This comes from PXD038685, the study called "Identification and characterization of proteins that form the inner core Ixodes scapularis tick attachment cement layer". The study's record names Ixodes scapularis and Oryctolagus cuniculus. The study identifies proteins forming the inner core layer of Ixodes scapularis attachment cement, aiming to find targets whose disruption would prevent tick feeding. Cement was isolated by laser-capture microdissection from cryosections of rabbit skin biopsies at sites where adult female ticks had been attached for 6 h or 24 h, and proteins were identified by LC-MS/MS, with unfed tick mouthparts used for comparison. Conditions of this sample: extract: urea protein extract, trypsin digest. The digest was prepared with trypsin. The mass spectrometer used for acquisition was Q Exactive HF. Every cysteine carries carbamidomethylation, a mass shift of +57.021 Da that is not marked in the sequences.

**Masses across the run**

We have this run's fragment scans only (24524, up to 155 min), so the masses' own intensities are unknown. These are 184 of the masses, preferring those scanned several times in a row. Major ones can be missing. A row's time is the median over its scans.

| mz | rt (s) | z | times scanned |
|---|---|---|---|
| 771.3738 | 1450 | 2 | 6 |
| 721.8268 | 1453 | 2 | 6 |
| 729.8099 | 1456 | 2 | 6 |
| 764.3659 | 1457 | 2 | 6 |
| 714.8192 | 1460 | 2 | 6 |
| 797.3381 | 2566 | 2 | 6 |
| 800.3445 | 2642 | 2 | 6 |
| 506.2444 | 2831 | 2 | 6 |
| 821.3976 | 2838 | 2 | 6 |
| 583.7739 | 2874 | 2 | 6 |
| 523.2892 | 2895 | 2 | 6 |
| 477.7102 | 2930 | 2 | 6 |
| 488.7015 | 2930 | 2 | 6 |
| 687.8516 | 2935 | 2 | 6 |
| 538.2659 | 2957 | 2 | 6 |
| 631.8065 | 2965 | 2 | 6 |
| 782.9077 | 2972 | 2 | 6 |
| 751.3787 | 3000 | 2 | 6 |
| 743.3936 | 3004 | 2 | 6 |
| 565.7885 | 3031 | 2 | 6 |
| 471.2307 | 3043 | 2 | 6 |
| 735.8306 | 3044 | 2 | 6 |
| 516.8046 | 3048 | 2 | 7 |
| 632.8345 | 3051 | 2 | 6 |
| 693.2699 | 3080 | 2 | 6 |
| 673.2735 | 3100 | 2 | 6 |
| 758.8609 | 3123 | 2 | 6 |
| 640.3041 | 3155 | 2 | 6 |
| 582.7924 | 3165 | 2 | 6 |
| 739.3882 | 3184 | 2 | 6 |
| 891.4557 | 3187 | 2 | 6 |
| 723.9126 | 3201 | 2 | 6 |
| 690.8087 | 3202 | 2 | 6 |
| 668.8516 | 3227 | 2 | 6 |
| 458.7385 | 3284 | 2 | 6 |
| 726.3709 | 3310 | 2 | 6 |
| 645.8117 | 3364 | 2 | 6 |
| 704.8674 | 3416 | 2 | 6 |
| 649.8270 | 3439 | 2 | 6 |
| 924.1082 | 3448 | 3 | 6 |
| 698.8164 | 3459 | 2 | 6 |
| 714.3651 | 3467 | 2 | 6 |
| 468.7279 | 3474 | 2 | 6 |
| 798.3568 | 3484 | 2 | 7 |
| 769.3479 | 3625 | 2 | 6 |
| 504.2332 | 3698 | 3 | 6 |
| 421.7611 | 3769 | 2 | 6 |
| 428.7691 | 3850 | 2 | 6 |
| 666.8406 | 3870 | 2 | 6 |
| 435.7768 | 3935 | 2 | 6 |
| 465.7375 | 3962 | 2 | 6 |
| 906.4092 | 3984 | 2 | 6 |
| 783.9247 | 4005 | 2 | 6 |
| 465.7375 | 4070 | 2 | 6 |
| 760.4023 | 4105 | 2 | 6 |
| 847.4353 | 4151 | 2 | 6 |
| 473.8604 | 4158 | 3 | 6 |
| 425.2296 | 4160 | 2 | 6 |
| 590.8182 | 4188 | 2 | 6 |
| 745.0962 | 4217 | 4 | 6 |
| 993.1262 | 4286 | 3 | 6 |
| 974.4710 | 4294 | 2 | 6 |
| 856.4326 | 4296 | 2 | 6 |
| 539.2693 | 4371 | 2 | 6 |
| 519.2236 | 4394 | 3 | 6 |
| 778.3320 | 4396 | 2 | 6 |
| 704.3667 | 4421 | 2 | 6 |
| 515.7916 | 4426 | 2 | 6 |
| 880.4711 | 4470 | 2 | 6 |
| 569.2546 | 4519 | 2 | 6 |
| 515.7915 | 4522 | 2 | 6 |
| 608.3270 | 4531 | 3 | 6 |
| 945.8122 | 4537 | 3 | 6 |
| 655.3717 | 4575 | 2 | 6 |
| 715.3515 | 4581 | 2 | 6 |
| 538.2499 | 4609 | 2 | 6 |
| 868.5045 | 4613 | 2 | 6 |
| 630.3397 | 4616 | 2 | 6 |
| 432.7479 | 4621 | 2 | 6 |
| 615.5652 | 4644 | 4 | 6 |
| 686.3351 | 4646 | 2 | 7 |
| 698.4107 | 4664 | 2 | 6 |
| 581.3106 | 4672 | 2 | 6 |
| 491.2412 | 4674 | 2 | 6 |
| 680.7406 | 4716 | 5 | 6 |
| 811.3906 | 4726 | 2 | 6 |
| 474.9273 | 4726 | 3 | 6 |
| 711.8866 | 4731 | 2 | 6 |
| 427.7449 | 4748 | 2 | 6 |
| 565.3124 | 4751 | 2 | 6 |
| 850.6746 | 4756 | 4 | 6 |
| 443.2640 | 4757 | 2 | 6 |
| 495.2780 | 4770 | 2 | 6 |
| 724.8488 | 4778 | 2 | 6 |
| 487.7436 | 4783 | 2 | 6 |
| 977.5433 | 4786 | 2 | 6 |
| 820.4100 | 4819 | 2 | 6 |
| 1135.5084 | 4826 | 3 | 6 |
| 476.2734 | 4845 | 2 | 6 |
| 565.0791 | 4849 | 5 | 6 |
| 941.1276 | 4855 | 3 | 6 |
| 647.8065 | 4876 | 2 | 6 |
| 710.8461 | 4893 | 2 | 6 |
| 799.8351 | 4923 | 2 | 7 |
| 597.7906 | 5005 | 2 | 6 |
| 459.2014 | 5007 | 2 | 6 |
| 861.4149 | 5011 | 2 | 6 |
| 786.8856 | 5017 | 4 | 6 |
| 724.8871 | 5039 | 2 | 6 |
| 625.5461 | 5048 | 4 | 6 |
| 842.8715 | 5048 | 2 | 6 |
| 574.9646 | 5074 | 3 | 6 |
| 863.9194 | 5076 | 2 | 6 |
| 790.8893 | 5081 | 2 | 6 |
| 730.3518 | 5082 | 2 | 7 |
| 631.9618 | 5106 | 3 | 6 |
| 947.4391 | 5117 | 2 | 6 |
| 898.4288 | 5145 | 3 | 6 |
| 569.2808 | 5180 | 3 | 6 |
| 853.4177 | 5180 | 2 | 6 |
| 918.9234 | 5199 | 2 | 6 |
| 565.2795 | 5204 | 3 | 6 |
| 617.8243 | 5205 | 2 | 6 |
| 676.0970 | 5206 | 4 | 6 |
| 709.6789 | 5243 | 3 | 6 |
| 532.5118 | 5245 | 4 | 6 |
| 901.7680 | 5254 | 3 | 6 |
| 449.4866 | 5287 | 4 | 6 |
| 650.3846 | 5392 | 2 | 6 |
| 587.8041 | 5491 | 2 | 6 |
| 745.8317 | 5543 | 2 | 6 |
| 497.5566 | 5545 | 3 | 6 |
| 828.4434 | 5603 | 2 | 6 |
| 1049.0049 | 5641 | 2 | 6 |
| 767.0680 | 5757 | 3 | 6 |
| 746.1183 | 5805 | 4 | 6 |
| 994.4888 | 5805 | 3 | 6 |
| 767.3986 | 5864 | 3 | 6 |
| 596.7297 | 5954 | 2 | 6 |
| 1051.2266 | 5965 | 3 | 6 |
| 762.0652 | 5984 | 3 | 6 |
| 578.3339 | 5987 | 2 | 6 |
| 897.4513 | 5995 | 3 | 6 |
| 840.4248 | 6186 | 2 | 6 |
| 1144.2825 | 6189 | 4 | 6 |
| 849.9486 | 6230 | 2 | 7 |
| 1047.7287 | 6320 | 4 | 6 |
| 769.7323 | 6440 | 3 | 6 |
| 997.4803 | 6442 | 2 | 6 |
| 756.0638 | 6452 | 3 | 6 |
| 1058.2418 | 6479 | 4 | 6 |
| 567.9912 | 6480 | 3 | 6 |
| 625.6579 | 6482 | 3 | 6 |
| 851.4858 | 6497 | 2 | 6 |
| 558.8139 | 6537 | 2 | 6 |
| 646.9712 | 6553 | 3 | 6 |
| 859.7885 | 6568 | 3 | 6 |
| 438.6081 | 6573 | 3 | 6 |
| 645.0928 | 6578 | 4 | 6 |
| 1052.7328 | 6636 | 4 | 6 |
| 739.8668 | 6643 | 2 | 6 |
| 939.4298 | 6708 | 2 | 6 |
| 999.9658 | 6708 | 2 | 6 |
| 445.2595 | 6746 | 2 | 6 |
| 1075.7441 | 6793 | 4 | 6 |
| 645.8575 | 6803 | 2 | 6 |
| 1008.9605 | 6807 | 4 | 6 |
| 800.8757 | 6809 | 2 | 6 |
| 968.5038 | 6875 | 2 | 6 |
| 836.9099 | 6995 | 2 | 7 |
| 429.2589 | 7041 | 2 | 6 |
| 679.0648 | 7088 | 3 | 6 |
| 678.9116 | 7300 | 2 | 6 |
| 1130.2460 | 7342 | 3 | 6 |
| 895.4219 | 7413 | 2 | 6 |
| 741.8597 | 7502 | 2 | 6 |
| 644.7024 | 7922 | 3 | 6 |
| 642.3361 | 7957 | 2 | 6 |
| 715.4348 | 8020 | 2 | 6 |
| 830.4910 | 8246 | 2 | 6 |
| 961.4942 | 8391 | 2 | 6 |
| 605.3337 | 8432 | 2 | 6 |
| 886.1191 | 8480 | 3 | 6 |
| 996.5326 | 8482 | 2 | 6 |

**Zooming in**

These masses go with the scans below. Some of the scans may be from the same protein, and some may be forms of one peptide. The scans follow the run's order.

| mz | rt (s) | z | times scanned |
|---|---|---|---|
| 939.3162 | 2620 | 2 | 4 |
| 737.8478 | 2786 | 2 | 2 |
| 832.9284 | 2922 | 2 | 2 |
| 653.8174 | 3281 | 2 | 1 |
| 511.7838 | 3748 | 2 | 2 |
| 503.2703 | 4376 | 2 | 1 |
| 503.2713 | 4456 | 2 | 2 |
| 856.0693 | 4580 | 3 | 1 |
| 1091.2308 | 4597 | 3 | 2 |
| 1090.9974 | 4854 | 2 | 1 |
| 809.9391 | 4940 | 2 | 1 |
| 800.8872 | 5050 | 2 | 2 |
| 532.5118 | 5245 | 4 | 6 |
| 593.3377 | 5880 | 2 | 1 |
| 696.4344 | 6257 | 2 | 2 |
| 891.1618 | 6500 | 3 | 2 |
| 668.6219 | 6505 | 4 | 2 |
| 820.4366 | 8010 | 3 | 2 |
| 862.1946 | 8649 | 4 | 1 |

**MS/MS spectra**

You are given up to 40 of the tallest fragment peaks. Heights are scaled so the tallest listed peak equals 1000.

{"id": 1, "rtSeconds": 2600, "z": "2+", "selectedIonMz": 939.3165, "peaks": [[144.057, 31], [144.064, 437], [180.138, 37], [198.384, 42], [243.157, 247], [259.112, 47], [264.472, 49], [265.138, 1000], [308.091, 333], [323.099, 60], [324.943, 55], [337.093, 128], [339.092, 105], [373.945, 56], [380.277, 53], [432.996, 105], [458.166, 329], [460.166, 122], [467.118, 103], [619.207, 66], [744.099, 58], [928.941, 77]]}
Fragment ions: nothing assigned
Assignment: not identified

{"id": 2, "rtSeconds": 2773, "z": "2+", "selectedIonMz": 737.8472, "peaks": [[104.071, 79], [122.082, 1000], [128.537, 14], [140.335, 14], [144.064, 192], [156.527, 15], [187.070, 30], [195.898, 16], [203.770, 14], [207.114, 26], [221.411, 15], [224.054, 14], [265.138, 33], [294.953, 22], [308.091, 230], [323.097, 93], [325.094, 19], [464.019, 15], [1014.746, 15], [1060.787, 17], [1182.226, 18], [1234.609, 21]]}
Fragment ions: nothing assigned
Assignment: unidentified

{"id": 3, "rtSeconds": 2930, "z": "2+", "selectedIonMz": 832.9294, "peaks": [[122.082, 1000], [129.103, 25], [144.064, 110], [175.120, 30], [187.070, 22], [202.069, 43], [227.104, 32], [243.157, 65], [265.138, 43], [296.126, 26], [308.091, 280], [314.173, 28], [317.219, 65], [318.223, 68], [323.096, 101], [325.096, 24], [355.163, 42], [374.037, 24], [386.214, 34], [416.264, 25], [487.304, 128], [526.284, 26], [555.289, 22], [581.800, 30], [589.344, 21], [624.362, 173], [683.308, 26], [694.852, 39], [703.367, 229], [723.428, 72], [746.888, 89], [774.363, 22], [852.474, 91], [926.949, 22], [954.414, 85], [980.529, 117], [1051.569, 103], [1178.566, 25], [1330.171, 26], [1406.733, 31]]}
Fragment ions: y1 +R (175.12), y3 +QL (416.26), y4 +A (487.30), y5 +H (624.36), y6 +V (723.43), y7 +E (852.47), y8 +Q (980.53), y9 +A (1051.57), y9++ (526.28), y12++ +PEQ (703.37), y13++ +S (746.89), b11 (1178.57), y10-NH3++ (581.80), y12-NH3++ (694.85), int. PEQ (355.16), int. PEQAQE (683.31)
Assignment: TASPEQAQEVHAQLR (0.99)
Protein: Triosephosphate isomerase (A0A4D5S3E7)

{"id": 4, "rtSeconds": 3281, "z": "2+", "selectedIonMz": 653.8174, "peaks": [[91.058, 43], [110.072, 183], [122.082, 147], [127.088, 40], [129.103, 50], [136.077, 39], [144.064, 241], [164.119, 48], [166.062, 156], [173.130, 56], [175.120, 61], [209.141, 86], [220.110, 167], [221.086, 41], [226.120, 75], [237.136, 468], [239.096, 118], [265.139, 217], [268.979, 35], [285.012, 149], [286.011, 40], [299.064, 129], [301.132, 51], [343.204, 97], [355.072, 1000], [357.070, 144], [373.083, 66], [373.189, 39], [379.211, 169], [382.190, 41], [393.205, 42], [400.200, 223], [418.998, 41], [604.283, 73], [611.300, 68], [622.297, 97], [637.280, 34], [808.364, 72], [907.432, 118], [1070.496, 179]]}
Fragment ions: y1 +R (175.12), y3 +GF (379.21), y5 +QN(deam) (622.30), y7 +AD (808.36), y8 +V (907.43), y9 +Y (1070.50), y10++ +H (604.28), b2 +VH (237.14), b3 +Y (400.20), b3-H2O (382.19), a2 (209.14), H immonium (110.07), Y immonium (136.08)
Assignment: VHYVADQN(deam)GFR (0.98)
Protein: Structural constituent of cuticle, putative (IscW_ISCW016958, B7PBS2)

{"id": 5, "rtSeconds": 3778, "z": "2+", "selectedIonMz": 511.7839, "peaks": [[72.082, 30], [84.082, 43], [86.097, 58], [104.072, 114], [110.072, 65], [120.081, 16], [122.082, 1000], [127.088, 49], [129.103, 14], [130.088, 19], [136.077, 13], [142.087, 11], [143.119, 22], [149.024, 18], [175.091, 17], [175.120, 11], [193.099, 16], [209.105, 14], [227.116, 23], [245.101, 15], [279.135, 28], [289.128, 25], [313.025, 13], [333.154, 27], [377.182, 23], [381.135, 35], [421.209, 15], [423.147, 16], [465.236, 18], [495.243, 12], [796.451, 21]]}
Fragment ions: nothing assigned
Assignment: unknown

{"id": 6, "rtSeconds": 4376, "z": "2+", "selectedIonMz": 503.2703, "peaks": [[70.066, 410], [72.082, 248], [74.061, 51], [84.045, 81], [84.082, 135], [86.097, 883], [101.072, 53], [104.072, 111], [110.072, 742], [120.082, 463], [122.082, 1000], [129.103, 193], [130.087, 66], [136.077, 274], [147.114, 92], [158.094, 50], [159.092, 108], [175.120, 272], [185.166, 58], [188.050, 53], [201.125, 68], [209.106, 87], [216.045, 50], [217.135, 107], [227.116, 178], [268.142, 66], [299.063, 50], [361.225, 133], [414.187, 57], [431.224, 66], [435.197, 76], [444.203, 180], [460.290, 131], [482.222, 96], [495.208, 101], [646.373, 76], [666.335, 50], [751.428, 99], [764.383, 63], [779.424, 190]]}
Fragment ions: y2 +HA (227.12), b2 +(pyro)-QR (268.14), b6 (666.34), b7 +L (779.42), a1 (84.05), a7 (751.43), P immonium (70.07), L/I immonium (86.10), Q immonium (101.07), H immonium (110.07), F immonium (120.08)
Assignment: (pyro)-QRFPPGLHA (0.25); or other (0.75)
Protein: Structural constituent of cuticle, putative (IscW_ISCW016958, B7PBS2), if the peptide is right

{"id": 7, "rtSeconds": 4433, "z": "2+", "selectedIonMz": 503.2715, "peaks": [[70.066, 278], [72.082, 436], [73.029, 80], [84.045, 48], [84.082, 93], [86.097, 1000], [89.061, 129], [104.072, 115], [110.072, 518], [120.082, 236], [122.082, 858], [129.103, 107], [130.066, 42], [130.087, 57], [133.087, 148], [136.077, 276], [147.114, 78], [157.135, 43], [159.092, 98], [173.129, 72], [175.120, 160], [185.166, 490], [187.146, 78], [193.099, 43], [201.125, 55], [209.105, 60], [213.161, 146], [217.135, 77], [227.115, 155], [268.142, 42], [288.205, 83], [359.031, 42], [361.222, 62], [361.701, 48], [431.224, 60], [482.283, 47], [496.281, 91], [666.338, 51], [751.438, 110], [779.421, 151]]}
Fragment ions: nothing assigned
Assignment: none found

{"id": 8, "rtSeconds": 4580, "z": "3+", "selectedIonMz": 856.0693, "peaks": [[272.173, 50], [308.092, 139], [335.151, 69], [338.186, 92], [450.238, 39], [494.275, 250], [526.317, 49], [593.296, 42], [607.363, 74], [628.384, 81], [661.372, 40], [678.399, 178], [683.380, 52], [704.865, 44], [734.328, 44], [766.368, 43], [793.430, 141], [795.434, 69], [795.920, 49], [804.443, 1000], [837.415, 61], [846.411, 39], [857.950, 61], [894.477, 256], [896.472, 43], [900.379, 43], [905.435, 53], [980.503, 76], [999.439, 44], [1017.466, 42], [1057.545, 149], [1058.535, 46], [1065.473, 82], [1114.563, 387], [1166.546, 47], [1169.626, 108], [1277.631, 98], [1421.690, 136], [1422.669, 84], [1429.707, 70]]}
Fragment ions: y2 +YR (338.19), y4 +GV (494.28), y5 +L (607.36), y6 +A (678.40), y7 +D (793.43), y8 +T (894.48), y9 +Y (1057.55), y10 +G (1114.56), y11 +Y (1277.63), y13 +GS (1421.69), b10 (1017.47), b21++ (1065.47), y6-NH3 (661.37), y14-H2O++ (766.37), b6-H2O++ (335.15), b9-H2O (900.38), b10-H2O (999.44)
Assignment: QEKGDESGSVQGSYGYTDALGVYR (0.99)
Protein: Structural constituent of cuticle, putative (IscW_ISCW016958, B7PBS2)

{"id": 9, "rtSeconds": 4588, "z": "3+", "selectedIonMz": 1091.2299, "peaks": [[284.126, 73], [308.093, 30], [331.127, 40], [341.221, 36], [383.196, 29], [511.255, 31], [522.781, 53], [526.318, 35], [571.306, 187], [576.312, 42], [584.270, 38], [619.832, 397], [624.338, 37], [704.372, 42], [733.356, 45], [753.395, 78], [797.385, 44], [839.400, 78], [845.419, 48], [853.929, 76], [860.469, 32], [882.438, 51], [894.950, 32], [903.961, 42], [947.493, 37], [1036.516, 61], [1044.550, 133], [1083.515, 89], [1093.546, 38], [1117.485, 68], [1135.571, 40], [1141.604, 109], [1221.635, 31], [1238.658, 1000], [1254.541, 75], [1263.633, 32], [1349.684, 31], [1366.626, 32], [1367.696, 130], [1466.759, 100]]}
Fragment ions: y6 (576.31), y7 +Q (704.37), y9 +GV (860.47), y10 +S (947.49), y11 +P (1044.55), y11++ (522.78), y12 +P (1141.60), y12++ (571.31), y13 +P (1238.66), y13++ (619.83), y14 +E (1367.70), y15 +V (1466.76), b3 +SNE (331.13), b6 +PGV (584.27), b10 (1083.52), b13 +PAD (1366.63), b14++ +V (733.36), b15++ +Q (797.39), b16++ +L (853.93), y13-NH3 (1221.64), y14-H2O (1349.68), b16-NH3++ (845.42), b17-NH3++ (894.95), int. EPG (284.13), int. VQL (341.22), int. EPGV (383.20), int. PADVQ (511.26), int. PADVQL (624.34)
Assignment: SNEPGVKQENPADVQLVVEPPPSGVQAATASR (0.99)
Protein: Structural constituent of cuticle, putative (IscW_ISCW016958, B7PBS2)

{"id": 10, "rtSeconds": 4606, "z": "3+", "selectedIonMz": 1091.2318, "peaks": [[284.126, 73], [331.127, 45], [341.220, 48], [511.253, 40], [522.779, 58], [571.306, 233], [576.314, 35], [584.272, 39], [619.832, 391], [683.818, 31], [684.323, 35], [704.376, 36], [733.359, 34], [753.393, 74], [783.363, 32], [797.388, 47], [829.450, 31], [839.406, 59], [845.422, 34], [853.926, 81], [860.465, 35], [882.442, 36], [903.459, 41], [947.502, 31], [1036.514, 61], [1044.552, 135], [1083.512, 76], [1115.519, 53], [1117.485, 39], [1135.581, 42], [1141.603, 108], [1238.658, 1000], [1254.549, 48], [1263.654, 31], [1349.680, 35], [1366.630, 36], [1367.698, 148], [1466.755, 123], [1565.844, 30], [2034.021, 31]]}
The same precursor as scan 9 and at about the same time. The peaks in common include scan 9's y11, y11++, y12, y12++, y13, y13++, y14 and y15.
Fragment ions: y6 (576.31), y7 +Q (704.38), y9 +GV (860.47), y10 +S (947.50), y11 +P (1044.55), y11++ (522.78), y12 +P (1141.60), y12++ (571.31), y13 +P (1238.66), y13++ (619.83), y14 +E (1367.70), y15 +V (1466.76), y16 +V (1565.84), b3 +SNE (331.13), b6 +PGV (584.27), b10 (1083.51), b13 +PAD (1366.63), b13++ (683.82), b14++ +V (733.36), b15++ +Q (797.39), b16++ +L (853.93), b17++ +V (903.46), b19 +VE (2034.02), y14-H2O (1349.68), b16-NH3++ (845.42), int. EPG (284.13), int. VQL (341.22), int. PADVQ (511.25), b13++ isotope (684.32)
Assignment: SNEPGVKQENPADVQLVVEPPPSGVQAATASR (0.99)
Protein: Structural constituent of cuticle, putative (IscW_ISCW016958, B7PBS2)

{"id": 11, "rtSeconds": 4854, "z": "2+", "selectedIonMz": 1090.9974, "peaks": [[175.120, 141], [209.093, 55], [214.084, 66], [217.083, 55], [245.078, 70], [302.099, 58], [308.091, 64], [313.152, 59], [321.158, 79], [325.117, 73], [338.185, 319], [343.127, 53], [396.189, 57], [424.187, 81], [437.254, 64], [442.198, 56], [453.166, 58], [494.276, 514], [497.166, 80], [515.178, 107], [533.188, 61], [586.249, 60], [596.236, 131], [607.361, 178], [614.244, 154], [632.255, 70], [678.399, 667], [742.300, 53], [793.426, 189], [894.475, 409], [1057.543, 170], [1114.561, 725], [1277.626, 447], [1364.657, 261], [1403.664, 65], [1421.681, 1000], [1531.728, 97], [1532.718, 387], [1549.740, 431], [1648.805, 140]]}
Relative to scan 8, the neutral mass is about 385.21 Da lighter. Recurring here: scan 8's y5, y6, y7, y8, y9, y10, y11 and y13. Moved by the same mass: scan 8's b10 to 632.26 (b7 here).
Fragment ions: y1 +R (175.12), y2 +Y (338.19), y3 +V (437.25), y4 +G (494.28), y5 +L (607.36), y6 +A (678.40), y7 +D (793.43), y8 +T (894.48), y9 +Y (1057.54), y10 +G (1114.56), y11 +Y (1277.63), y12 +S (1364.66), y13 +G (1421.68), y14 +Q (1549.74), y15 +V (1648.81), b3 +GDE (302.10), b6 +SGS (533.19), b7 +V (632.26), y2-NH3 (321.16), y13-H2O (1403.66), y14-H2O (1531.73), y14-NH3 (1532.72), b6-H2O (515.18), b7-H2O (614.24), b8-H2O (742.30), int. ES (217.08), int. DE (245.08)
Assignment: GDESGSVQGSYGYTDALGVYR (0.99)
Protein: Structural constituent of cuticle, putative (IscW_ISCW016958, B7PBS2)

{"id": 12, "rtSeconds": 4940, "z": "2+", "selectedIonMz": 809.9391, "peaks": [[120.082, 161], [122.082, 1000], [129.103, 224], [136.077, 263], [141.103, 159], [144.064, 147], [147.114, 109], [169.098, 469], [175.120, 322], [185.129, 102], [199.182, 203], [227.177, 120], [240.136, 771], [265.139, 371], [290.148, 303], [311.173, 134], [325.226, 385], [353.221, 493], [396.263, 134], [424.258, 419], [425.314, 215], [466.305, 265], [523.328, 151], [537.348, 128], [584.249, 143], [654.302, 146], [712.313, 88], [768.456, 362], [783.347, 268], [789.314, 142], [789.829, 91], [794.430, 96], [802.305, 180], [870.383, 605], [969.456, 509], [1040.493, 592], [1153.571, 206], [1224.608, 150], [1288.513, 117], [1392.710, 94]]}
Fragment ions: y1 +K (147.11), y4 +NCY (584.25), y5 +Q (712.31), y6 +A (783.35), y7 +S (870.38), y8 +V (969.46), y9 +A (1040.49), y10 +I (1153.57), y11 +A (1224.61), y13 +PA (1392.71), b2 +IL (227.18), b5 +PAA (466.31), y1-H2O (129.10), a2 (199.18), int. PAA (240.14), int. LPAA (353.22), int. PAAIA (424.26), int. PAAIAV (523.33), Y immonium (136.08)
Assignment: ILPAAIAVSAQNCYK (0.99)
Protein: Triosephosphate isomerase (A0A4D5S3E7)

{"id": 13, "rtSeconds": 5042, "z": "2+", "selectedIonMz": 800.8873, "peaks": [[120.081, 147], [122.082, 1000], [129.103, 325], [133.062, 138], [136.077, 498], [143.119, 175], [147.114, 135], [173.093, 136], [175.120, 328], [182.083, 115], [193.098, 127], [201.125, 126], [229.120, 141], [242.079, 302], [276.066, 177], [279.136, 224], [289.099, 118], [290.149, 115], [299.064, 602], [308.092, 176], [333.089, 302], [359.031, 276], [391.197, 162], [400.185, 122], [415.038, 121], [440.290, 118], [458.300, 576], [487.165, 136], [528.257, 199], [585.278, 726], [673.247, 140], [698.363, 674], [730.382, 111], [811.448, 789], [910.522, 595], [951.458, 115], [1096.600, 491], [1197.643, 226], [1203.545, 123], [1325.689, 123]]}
Fragment ions: y1 +R (175.12), y3 +SE (391.20), y4 +H (528.26), y5 +G (585.28), y6 +L (698.36), y7 +I (811.45), y8 +V (910.52), y9 +W (1096.60), y10 +T (1197.64), b2 +DC (276.07), b3 +G (333.09), b5-H2O (487.17), b6-H2O (673.25), int. AT (173.09), int. CGA (289.10)
Assignment: DCGATWVILGHSER (0.99)
Protein: Triosephosphate isomerase (A0A4D5S3E7)

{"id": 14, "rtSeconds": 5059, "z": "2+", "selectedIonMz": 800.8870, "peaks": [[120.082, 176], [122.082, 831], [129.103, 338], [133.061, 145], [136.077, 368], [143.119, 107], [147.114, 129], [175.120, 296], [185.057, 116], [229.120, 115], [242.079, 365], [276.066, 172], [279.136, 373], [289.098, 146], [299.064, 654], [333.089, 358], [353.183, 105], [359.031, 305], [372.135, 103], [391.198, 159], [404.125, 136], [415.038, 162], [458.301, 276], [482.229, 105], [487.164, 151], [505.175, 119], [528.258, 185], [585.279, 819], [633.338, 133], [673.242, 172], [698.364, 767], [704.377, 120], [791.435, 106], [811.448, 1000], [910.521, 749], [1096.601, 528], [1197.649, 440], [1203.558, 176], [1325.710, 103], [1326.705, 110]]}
Same precursor as scan 13 and at about the same time. The peaks in common include that scan's y3, y4, y5, y6, y7, y8, y9 and y10.
Fragment ions: y1 +R (175.12), y3 +SE (391.20), y4 +H (528.26), y5 +G (585.28), y6 +L (698.36), y7 +I (811.45), y8 +V (910.52), y9 +W (1096.60), y10 +T (1197.65), y12 +GA (1325.71), b2 +DC (276.07), b3 +G (333.09), b4 +A (404.13), b5 +T (505.18), b5-H2O (487.16), b6-H2O (673.24), int. CGA (289.10), y12 isotope (1326.71)
Assignment: DCGATWVILGHSER (0.99)
Protein: Triosephosphate isomerase (A0A4D5S3E7)

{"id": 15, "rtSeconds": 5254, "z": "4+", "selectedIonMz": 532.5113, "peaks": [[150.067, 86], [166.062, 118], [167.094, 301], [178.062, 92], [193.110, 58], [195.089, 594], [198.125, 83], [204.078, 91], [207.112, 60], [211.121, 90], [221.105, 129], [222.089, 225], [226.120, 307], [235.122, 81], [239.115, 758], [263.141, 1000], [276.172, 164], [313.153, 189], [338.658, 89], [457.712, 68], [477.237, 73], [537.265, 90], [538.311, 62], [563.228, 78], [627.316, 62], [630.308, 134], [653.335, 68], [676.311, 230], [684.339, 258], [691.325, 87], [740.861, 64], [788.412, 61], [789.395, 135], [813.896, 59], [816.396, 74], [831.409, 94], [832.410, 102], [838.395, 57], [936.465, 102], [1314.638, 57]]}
Fragment ions: nothing assigned
Assignment: not identified

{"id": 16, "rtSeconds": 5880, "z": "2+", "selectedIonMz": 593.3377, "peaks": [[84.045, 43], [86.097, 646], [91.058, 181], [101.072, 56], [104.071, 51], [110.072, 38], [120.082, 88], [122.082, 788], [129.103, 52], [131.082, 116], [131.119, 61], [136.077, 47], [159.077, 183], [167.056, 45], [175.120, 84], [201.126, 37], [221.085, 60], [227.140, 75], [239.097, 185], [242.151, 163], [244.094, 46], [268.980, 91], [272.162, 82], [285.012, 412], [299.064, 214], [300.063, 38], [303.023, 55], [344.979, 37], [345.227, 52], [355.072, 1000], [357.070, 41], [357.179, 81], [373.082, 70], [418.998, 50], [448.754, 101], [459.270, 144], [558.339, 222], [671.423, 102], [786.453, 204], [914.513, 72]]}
Fragment ions: y1 +R (175.12), y3 +AV (345.23), y4 +N (459.27), y5 +V (558.34), y6 +I (671.42), y7 +D (786.45), y8 +Q (914.51), b2 +SA (159.08), b3 +L (272.16), y8-H2O++ (448.75), a2 (131.08), int. LQD (357.18), Q-NH3 immonium (84.05), L/I immonium (86.10), Q immonium (101.07)
Assignment: SALQDIVNAVR (0.99)
Protein: Elongation factor 1 beta/delta chain, putative (8038199, B7QA72)

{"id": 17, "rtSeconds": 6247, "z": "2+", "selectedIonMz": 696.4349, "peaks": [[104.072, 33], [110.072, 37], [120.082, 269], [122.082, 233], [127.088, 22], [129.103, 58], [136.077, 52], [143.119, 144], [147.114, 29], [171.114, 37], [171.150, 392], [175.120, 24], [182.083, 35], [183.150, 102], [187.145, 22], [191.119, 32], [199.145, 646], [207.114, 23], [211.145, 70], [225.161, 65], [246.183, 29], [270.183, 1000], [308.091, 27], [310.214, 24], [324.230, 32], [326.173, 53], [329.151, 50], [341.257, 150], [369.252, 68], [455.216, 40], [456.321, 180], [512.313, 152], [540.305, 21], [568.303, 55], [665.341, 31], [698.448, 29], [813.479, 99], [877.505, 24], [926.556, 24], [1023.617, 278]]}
Fragment ions: y1 +K (147.11), y2 +V (246.18), y4 +PI (456.32), y6 +EL (698.45), y7 +D (813.48), y8 +L (926.56), y9 +P (1023.62), y9++ (512.31), b2 +VV (199.15), b3 +A (270.18), b4 +V (369.25), y1-H2O (129.10), y3-H2O (341.26), a2 (171.15), int. VA-CO (143.12), int. VA (171.11), int. PL-CO (183.15), int. PL (211.15), int. VPL (310.21), int. LPI (324.23), int. PLD (326.17), int. PLDE (455.22), int. PLDEL (568.30)
Assignment: VVAVPLDELPIVK (0.99)
Protein: Moesin/ezrin/radixin homolog 1 (IscW_ISCW021021, B7Q520)

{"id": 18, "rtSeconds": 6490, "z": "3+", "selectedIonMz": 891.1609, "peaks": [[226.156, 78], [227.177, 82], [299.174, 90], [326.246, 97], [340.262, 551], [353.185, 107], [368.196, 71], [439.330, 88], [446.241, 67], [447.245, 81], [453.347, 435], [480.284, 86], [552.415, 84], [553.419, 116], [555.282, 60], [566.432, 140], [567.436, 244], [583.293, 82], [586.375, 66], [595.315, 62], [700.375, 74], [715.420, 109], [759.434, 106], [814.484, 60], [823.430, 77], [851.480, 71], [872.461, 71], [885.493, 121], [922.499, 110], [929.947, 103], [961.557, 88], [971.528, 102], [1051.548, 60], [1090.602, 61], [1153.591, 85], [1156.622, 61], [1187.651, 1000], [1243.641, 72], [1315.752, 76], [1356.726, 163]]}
Fragment ions: y5 (586.38), y6 +E (715.42), y7 +V (814.48), y8 +F (961.56), y9 +E (1090.60), y10 +P (1187.65), y11 +K (1315.75), b2 +KP (226.16), b5 +DVD (555.28), b8 +GFL (872.46), b9 +V (971.53), b12 +GGA (1156.62), b13 +S (1243.64), b14 +L (1356.73), prec-NH3+++ (885.49), int. II (227.18), int. INA (299.17)
Assignment: KPDVDGFLVGGASLKPEFVEIINAR (0.99)
Protein: Triosephosphate isomerase (A0A4D5S3E7)

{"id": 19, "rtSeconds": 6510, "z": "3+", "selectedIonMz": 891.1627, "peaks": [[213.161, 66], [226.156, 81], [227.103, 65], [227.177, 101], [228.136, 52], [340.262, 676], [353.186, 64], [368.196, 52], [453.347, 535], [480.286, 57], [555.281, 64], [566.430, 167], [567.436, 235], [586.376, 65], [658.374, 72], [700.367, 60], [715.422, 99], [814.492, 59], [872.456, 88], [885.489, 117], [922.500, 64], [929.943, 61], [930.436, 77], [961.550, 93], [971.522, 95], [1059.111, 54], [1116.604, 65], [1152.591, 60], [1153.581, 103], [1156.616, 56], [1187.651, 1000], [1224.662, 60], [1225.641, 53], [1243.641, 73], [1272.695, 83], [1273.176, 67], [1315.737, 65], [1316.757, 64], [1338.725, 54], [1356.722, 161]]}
The same precursor as scan 18 and at about the same time. Shared peaks include that scan's b13, b14, y5, y6, y7, y8, y10 and y11.
Fragment ions: y5 (586.38), y6 +E (715.42), y7 +V (814.49), y8 +F (961.55), y10 +PE (1187.65), y11 +K (1315.74), y11++ (658.37), y20++ (1059.11), y21++ +D (1116.60), b2 +KP (226.16), b5 +DVD (555.28), b8 +GFL (872.46), b9 +V (971.52), b12 +GGA (1156.62), b13 +S (1243.64), b14 +L (1356.72), b13-H2O (1225.64), b14-H2O (1338.73), prec-NH3+++ (885.49), int. LV (213.16), int. PE (227.10), int. II (227.18), int. IN (228.14)
Assignment: KPDVDGFLVGGASLKPEFVEIINAR (0.99)
Protein: Triosephosphate isomerase (A0A4D5S3E7)

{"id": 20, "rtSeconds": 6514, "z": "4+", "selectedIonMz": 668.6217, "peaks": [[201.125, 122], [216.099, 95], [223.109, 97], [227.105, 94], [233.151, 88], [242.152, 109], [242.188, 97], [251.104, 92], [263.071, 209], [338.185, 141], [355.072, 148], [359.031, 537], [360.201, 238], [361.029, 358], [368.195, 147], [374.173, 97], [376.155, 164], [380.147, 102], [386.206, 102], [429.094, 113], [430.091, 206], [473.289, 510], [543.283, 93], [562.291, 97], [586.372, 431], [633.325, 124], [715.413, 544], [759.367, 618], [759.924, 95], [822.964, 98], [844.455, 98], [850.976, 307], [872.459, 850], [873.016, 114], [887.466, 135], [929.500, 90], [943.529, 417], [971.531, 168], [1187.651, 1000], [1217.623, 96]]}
The same neutral mass as scan 18, in a different charge state and at about the same time. Shared peaks include that scan's b8, b9, y5, y6 and y10.
Fragment ions: y3 +NAR (360.20), y4 +I (473.29), y5 +I (586.37), y6 +E (715.41), y10 (1187.65), y16++ (850.98), b7 (759.37), b8 +L (872.46), b9 +V (971.53), b11++ +GG (543.28), b18++ (929.50), a9 (943.53), int. SL (201.13), int. GAS (216.10), int. PE (227.11), int. LK (242.19), int. PEF (374.17)
Assignment: KPDVDGFLVGGASLKPEFVEIINAR (0.90)
Protein: Triosephosphate isomerase (A0A4D5S3E7)

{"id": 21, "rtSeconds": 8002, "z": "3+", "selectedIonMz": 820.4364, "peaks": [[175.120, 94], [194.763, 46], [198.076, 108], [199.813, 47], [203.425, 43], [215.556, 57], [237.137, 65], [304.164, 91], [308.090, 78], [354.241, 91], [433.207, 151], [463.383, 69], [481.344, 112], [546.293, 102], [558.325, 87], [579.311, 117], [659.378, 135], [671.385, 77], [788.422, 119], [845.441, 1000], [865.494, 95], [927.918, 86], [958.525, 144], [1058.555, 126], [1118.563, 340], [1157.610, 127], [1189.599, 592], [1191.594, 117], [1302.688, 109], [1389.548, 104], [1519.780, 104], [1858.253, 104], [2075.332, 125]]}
Fragment ions: y1 +R (175.12), y2 +E (304.16), y3 +E (433.21), y4 +L (546.29), y5 +L (659.38), y6 +E (788.42), y7 +G (845.44), y8 +I (958.53), y9 +C (1118.56), y10 +A (1189.60), y11 +I (1302.69), b2 +VH (237.14), b5 +HAL (558.33), b10 (1058.56), b11 +V (1157.61), b11++ (579.31)
Assignment: VHHALESGLNVIACIGELLEER (0.99)
Protein: Triosephosphate isomerase (A0A4D5S3E7)

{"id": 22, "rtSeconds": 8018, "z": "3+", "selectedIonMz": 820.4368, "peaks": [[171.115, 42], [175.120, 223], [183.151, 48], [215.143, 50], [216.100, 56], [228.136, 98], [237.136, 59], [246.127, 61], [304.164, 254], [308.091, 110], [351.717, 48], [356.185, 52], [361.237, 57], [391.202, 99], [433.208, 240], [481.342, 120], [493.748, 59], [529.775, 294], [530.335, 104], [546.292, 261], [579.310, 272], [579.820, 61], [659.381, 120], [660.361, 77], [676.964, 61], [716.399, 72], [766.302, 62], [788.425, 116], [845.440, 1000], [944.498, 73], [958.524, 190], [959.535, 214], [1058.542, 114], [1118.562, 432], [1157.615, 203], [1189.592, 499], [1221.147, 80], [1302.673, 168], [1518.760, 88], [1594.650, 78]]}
Same precursor as scan 21 and at about the same time. Shared peaks include scan 21's y4, y5, y6, y7, y8, y9, y10 and y11.
Fragment ions: y1 +R (175.12), y2 +E (304.16), y3 +E (433.21), y4 +L (546.29), y5 +L (659.38), y6 +E (788.43), y7 +G (845.44), y8 +I (958.52), y9 +C (1118.56), y10 +A (1189.59), y11 +I (1302.67), b2 +VH (237.14), b9 (944.50), b10 +N (1058.54), b10++ (529.78), b11 +V (1157.62), b11++ (579.31), b3-H2O (356.19), int. GL (171.12), int. LN (228.14), y8 isotope (959.54)
Assignment: VHHALESGLNVIACIGELLEER (0.99)
Protein: Triosephosphate isomerase (A0A4D5S3E7)

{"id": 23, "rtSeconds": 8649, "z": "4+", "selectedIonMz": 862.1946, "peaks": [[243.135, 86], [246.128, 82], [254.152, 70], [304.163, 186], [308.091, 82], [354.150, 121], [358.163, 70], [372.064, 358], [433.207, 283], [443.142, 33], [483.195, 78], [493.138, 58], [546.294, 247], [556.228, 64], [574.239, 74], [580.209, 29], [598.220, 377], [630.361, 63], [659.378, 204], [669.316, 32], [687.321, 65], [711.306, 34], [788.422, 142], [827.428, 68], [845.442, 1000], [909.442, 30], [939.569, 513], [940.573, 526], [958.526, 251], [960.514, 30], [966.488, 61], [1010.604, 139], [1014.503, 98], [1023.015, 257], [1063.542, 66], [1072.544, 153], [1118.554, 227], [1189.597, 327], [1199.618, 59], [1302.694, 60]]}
Against scan 22, the neutral mass is about 986.46 Da heavier. Recurring here: scan 22's y4, y5, y6, y7, y8, y9, y10 and y11. Moved by the same mass, divided by the ion's charge: that scan's b10++ to 1023.02 (b19++ here), b11++ to 1072.54 (b20++ here).
Fragment ions: y2 +ER (304.16), y3 +E (433.21), y4 +L (546.29), y5 +L (659.38), y6 +E (788.42), y7 +G (845.44), y8 +I (958.53), y9 +C (1118.55), y10 +A (1189.60), y11 +I (1302.69), b5 (574.24), b6 +I (687.32), b17++ (909.44), b19++ +LN (1023.02), b20++ +V (1072.54), y7-H2O (827.43), b4-H2O (443.14), b5-H2O (556.23), b6-H2O (669.32), b19-NH3++ (1014.50), b20-H2O++ (1063.54), int. EL (243.14), int. DEL (358.16)
Assignment: ESDELIGDKVHHALESGLNVIACIGELLEER (0.90)
Protein: Triosephosphate isomerase (A0A4D5S3E7)

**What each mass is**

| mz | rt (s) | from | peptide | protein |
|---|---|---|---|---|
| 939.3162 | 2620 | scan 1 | unlabelled | - |
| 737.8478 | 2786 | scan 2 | unlabelled | - |
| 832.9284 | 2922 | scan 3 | TASPEQAQEVHAQLR | Triosephosphate isomerase (A0A4D5S3E7) |
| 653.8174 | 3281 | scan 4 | VHYVADQN(deam)GFR | Structural constituent of cuticle, putative (B7PBS2) |
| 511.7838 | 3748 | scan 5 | unlabelled | - |
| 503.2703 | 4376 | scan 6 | (pyro)-QRFPPGLHA (only a guess) | Structural constituent of cuticle, putative (B7PBS2), if the peptide is right |
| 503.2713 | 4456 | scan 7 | unlabelled | - |
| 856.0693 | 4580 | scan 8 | QEKGDESGSVQGSYGYTDALGVYR | Structural constituent of cuticle, putative (B7PBS2) |
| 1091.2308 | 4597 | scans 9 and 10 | SNEPGVKQENPADVQLVVEPPPSGVQAATASR | Structural constituent of cuticle, putative (B7PBS2) |
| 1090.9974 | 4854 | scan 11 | GDESGSVQGSYGYTDALGVYR | Structural constituent of cuticle, putative (B7PBS2) |
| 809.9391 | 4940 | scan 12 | ILPAAIAVSAQNCYK | Triosephosphate isomerase (A0A4D5S3E7) |
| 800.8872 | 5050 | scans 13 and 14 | DCGATWVILGHSER | Triosephosphate isomerase (A0A4D5S3E7) |
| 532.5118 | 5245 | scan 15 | unlabelled | - |
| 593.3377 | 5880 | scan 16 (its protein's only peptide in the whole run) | SALQDIVNAVR | Elongation factor 1 beta/delta chain, putative (B7QA72) (rests on one peptide) |
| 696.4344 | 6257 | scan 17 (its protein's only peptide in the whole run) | VVAVPLDELPIVK | Moesin/ezrin/radixin homolog 1 (B7Q520) (rests on one peptide) |
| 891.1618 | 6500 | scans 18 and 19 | KPDVDGFLVGGASLKPEFVEIINAR | Triosephosphate isomerase (A0A4D5S3E7) |
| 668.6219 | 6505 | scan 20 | KPDVDGFLVGGASLKPEFVEIINAR | Triosephosphate isomerase (A0A4D5S3E7) |
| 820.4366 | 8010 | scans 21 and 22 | VHHALESGLNVIACIGELLEER | Triosephosphate isomerase (A0A4D5S3E7) |
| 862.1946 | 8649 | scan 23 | ESDELIGDKVHHALESGLNVIACIGELLEER | Triosephosphate isomerase (A0A4D5S3E7) |

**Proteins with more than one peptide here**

- Scans 3, 12, 13, 14, 18, 19, 20, 21, 22 and 23: 6 peptides of Triosephosphate isomerase (A0A4D5S3E7). These scans cover residues 128-142, 159-172, 178-208, 249-263 and 297-321 of its 322 residues.
- Scans 4, 8, 9, 10 and 11: 4 peptides of Structural constituent of cuticle, putative (IscW_ISCW016958, B7PBS2). These scans cover residues 94-117, 119-129 and 134-165 of its 194 residues. Scan 6 may belong here too.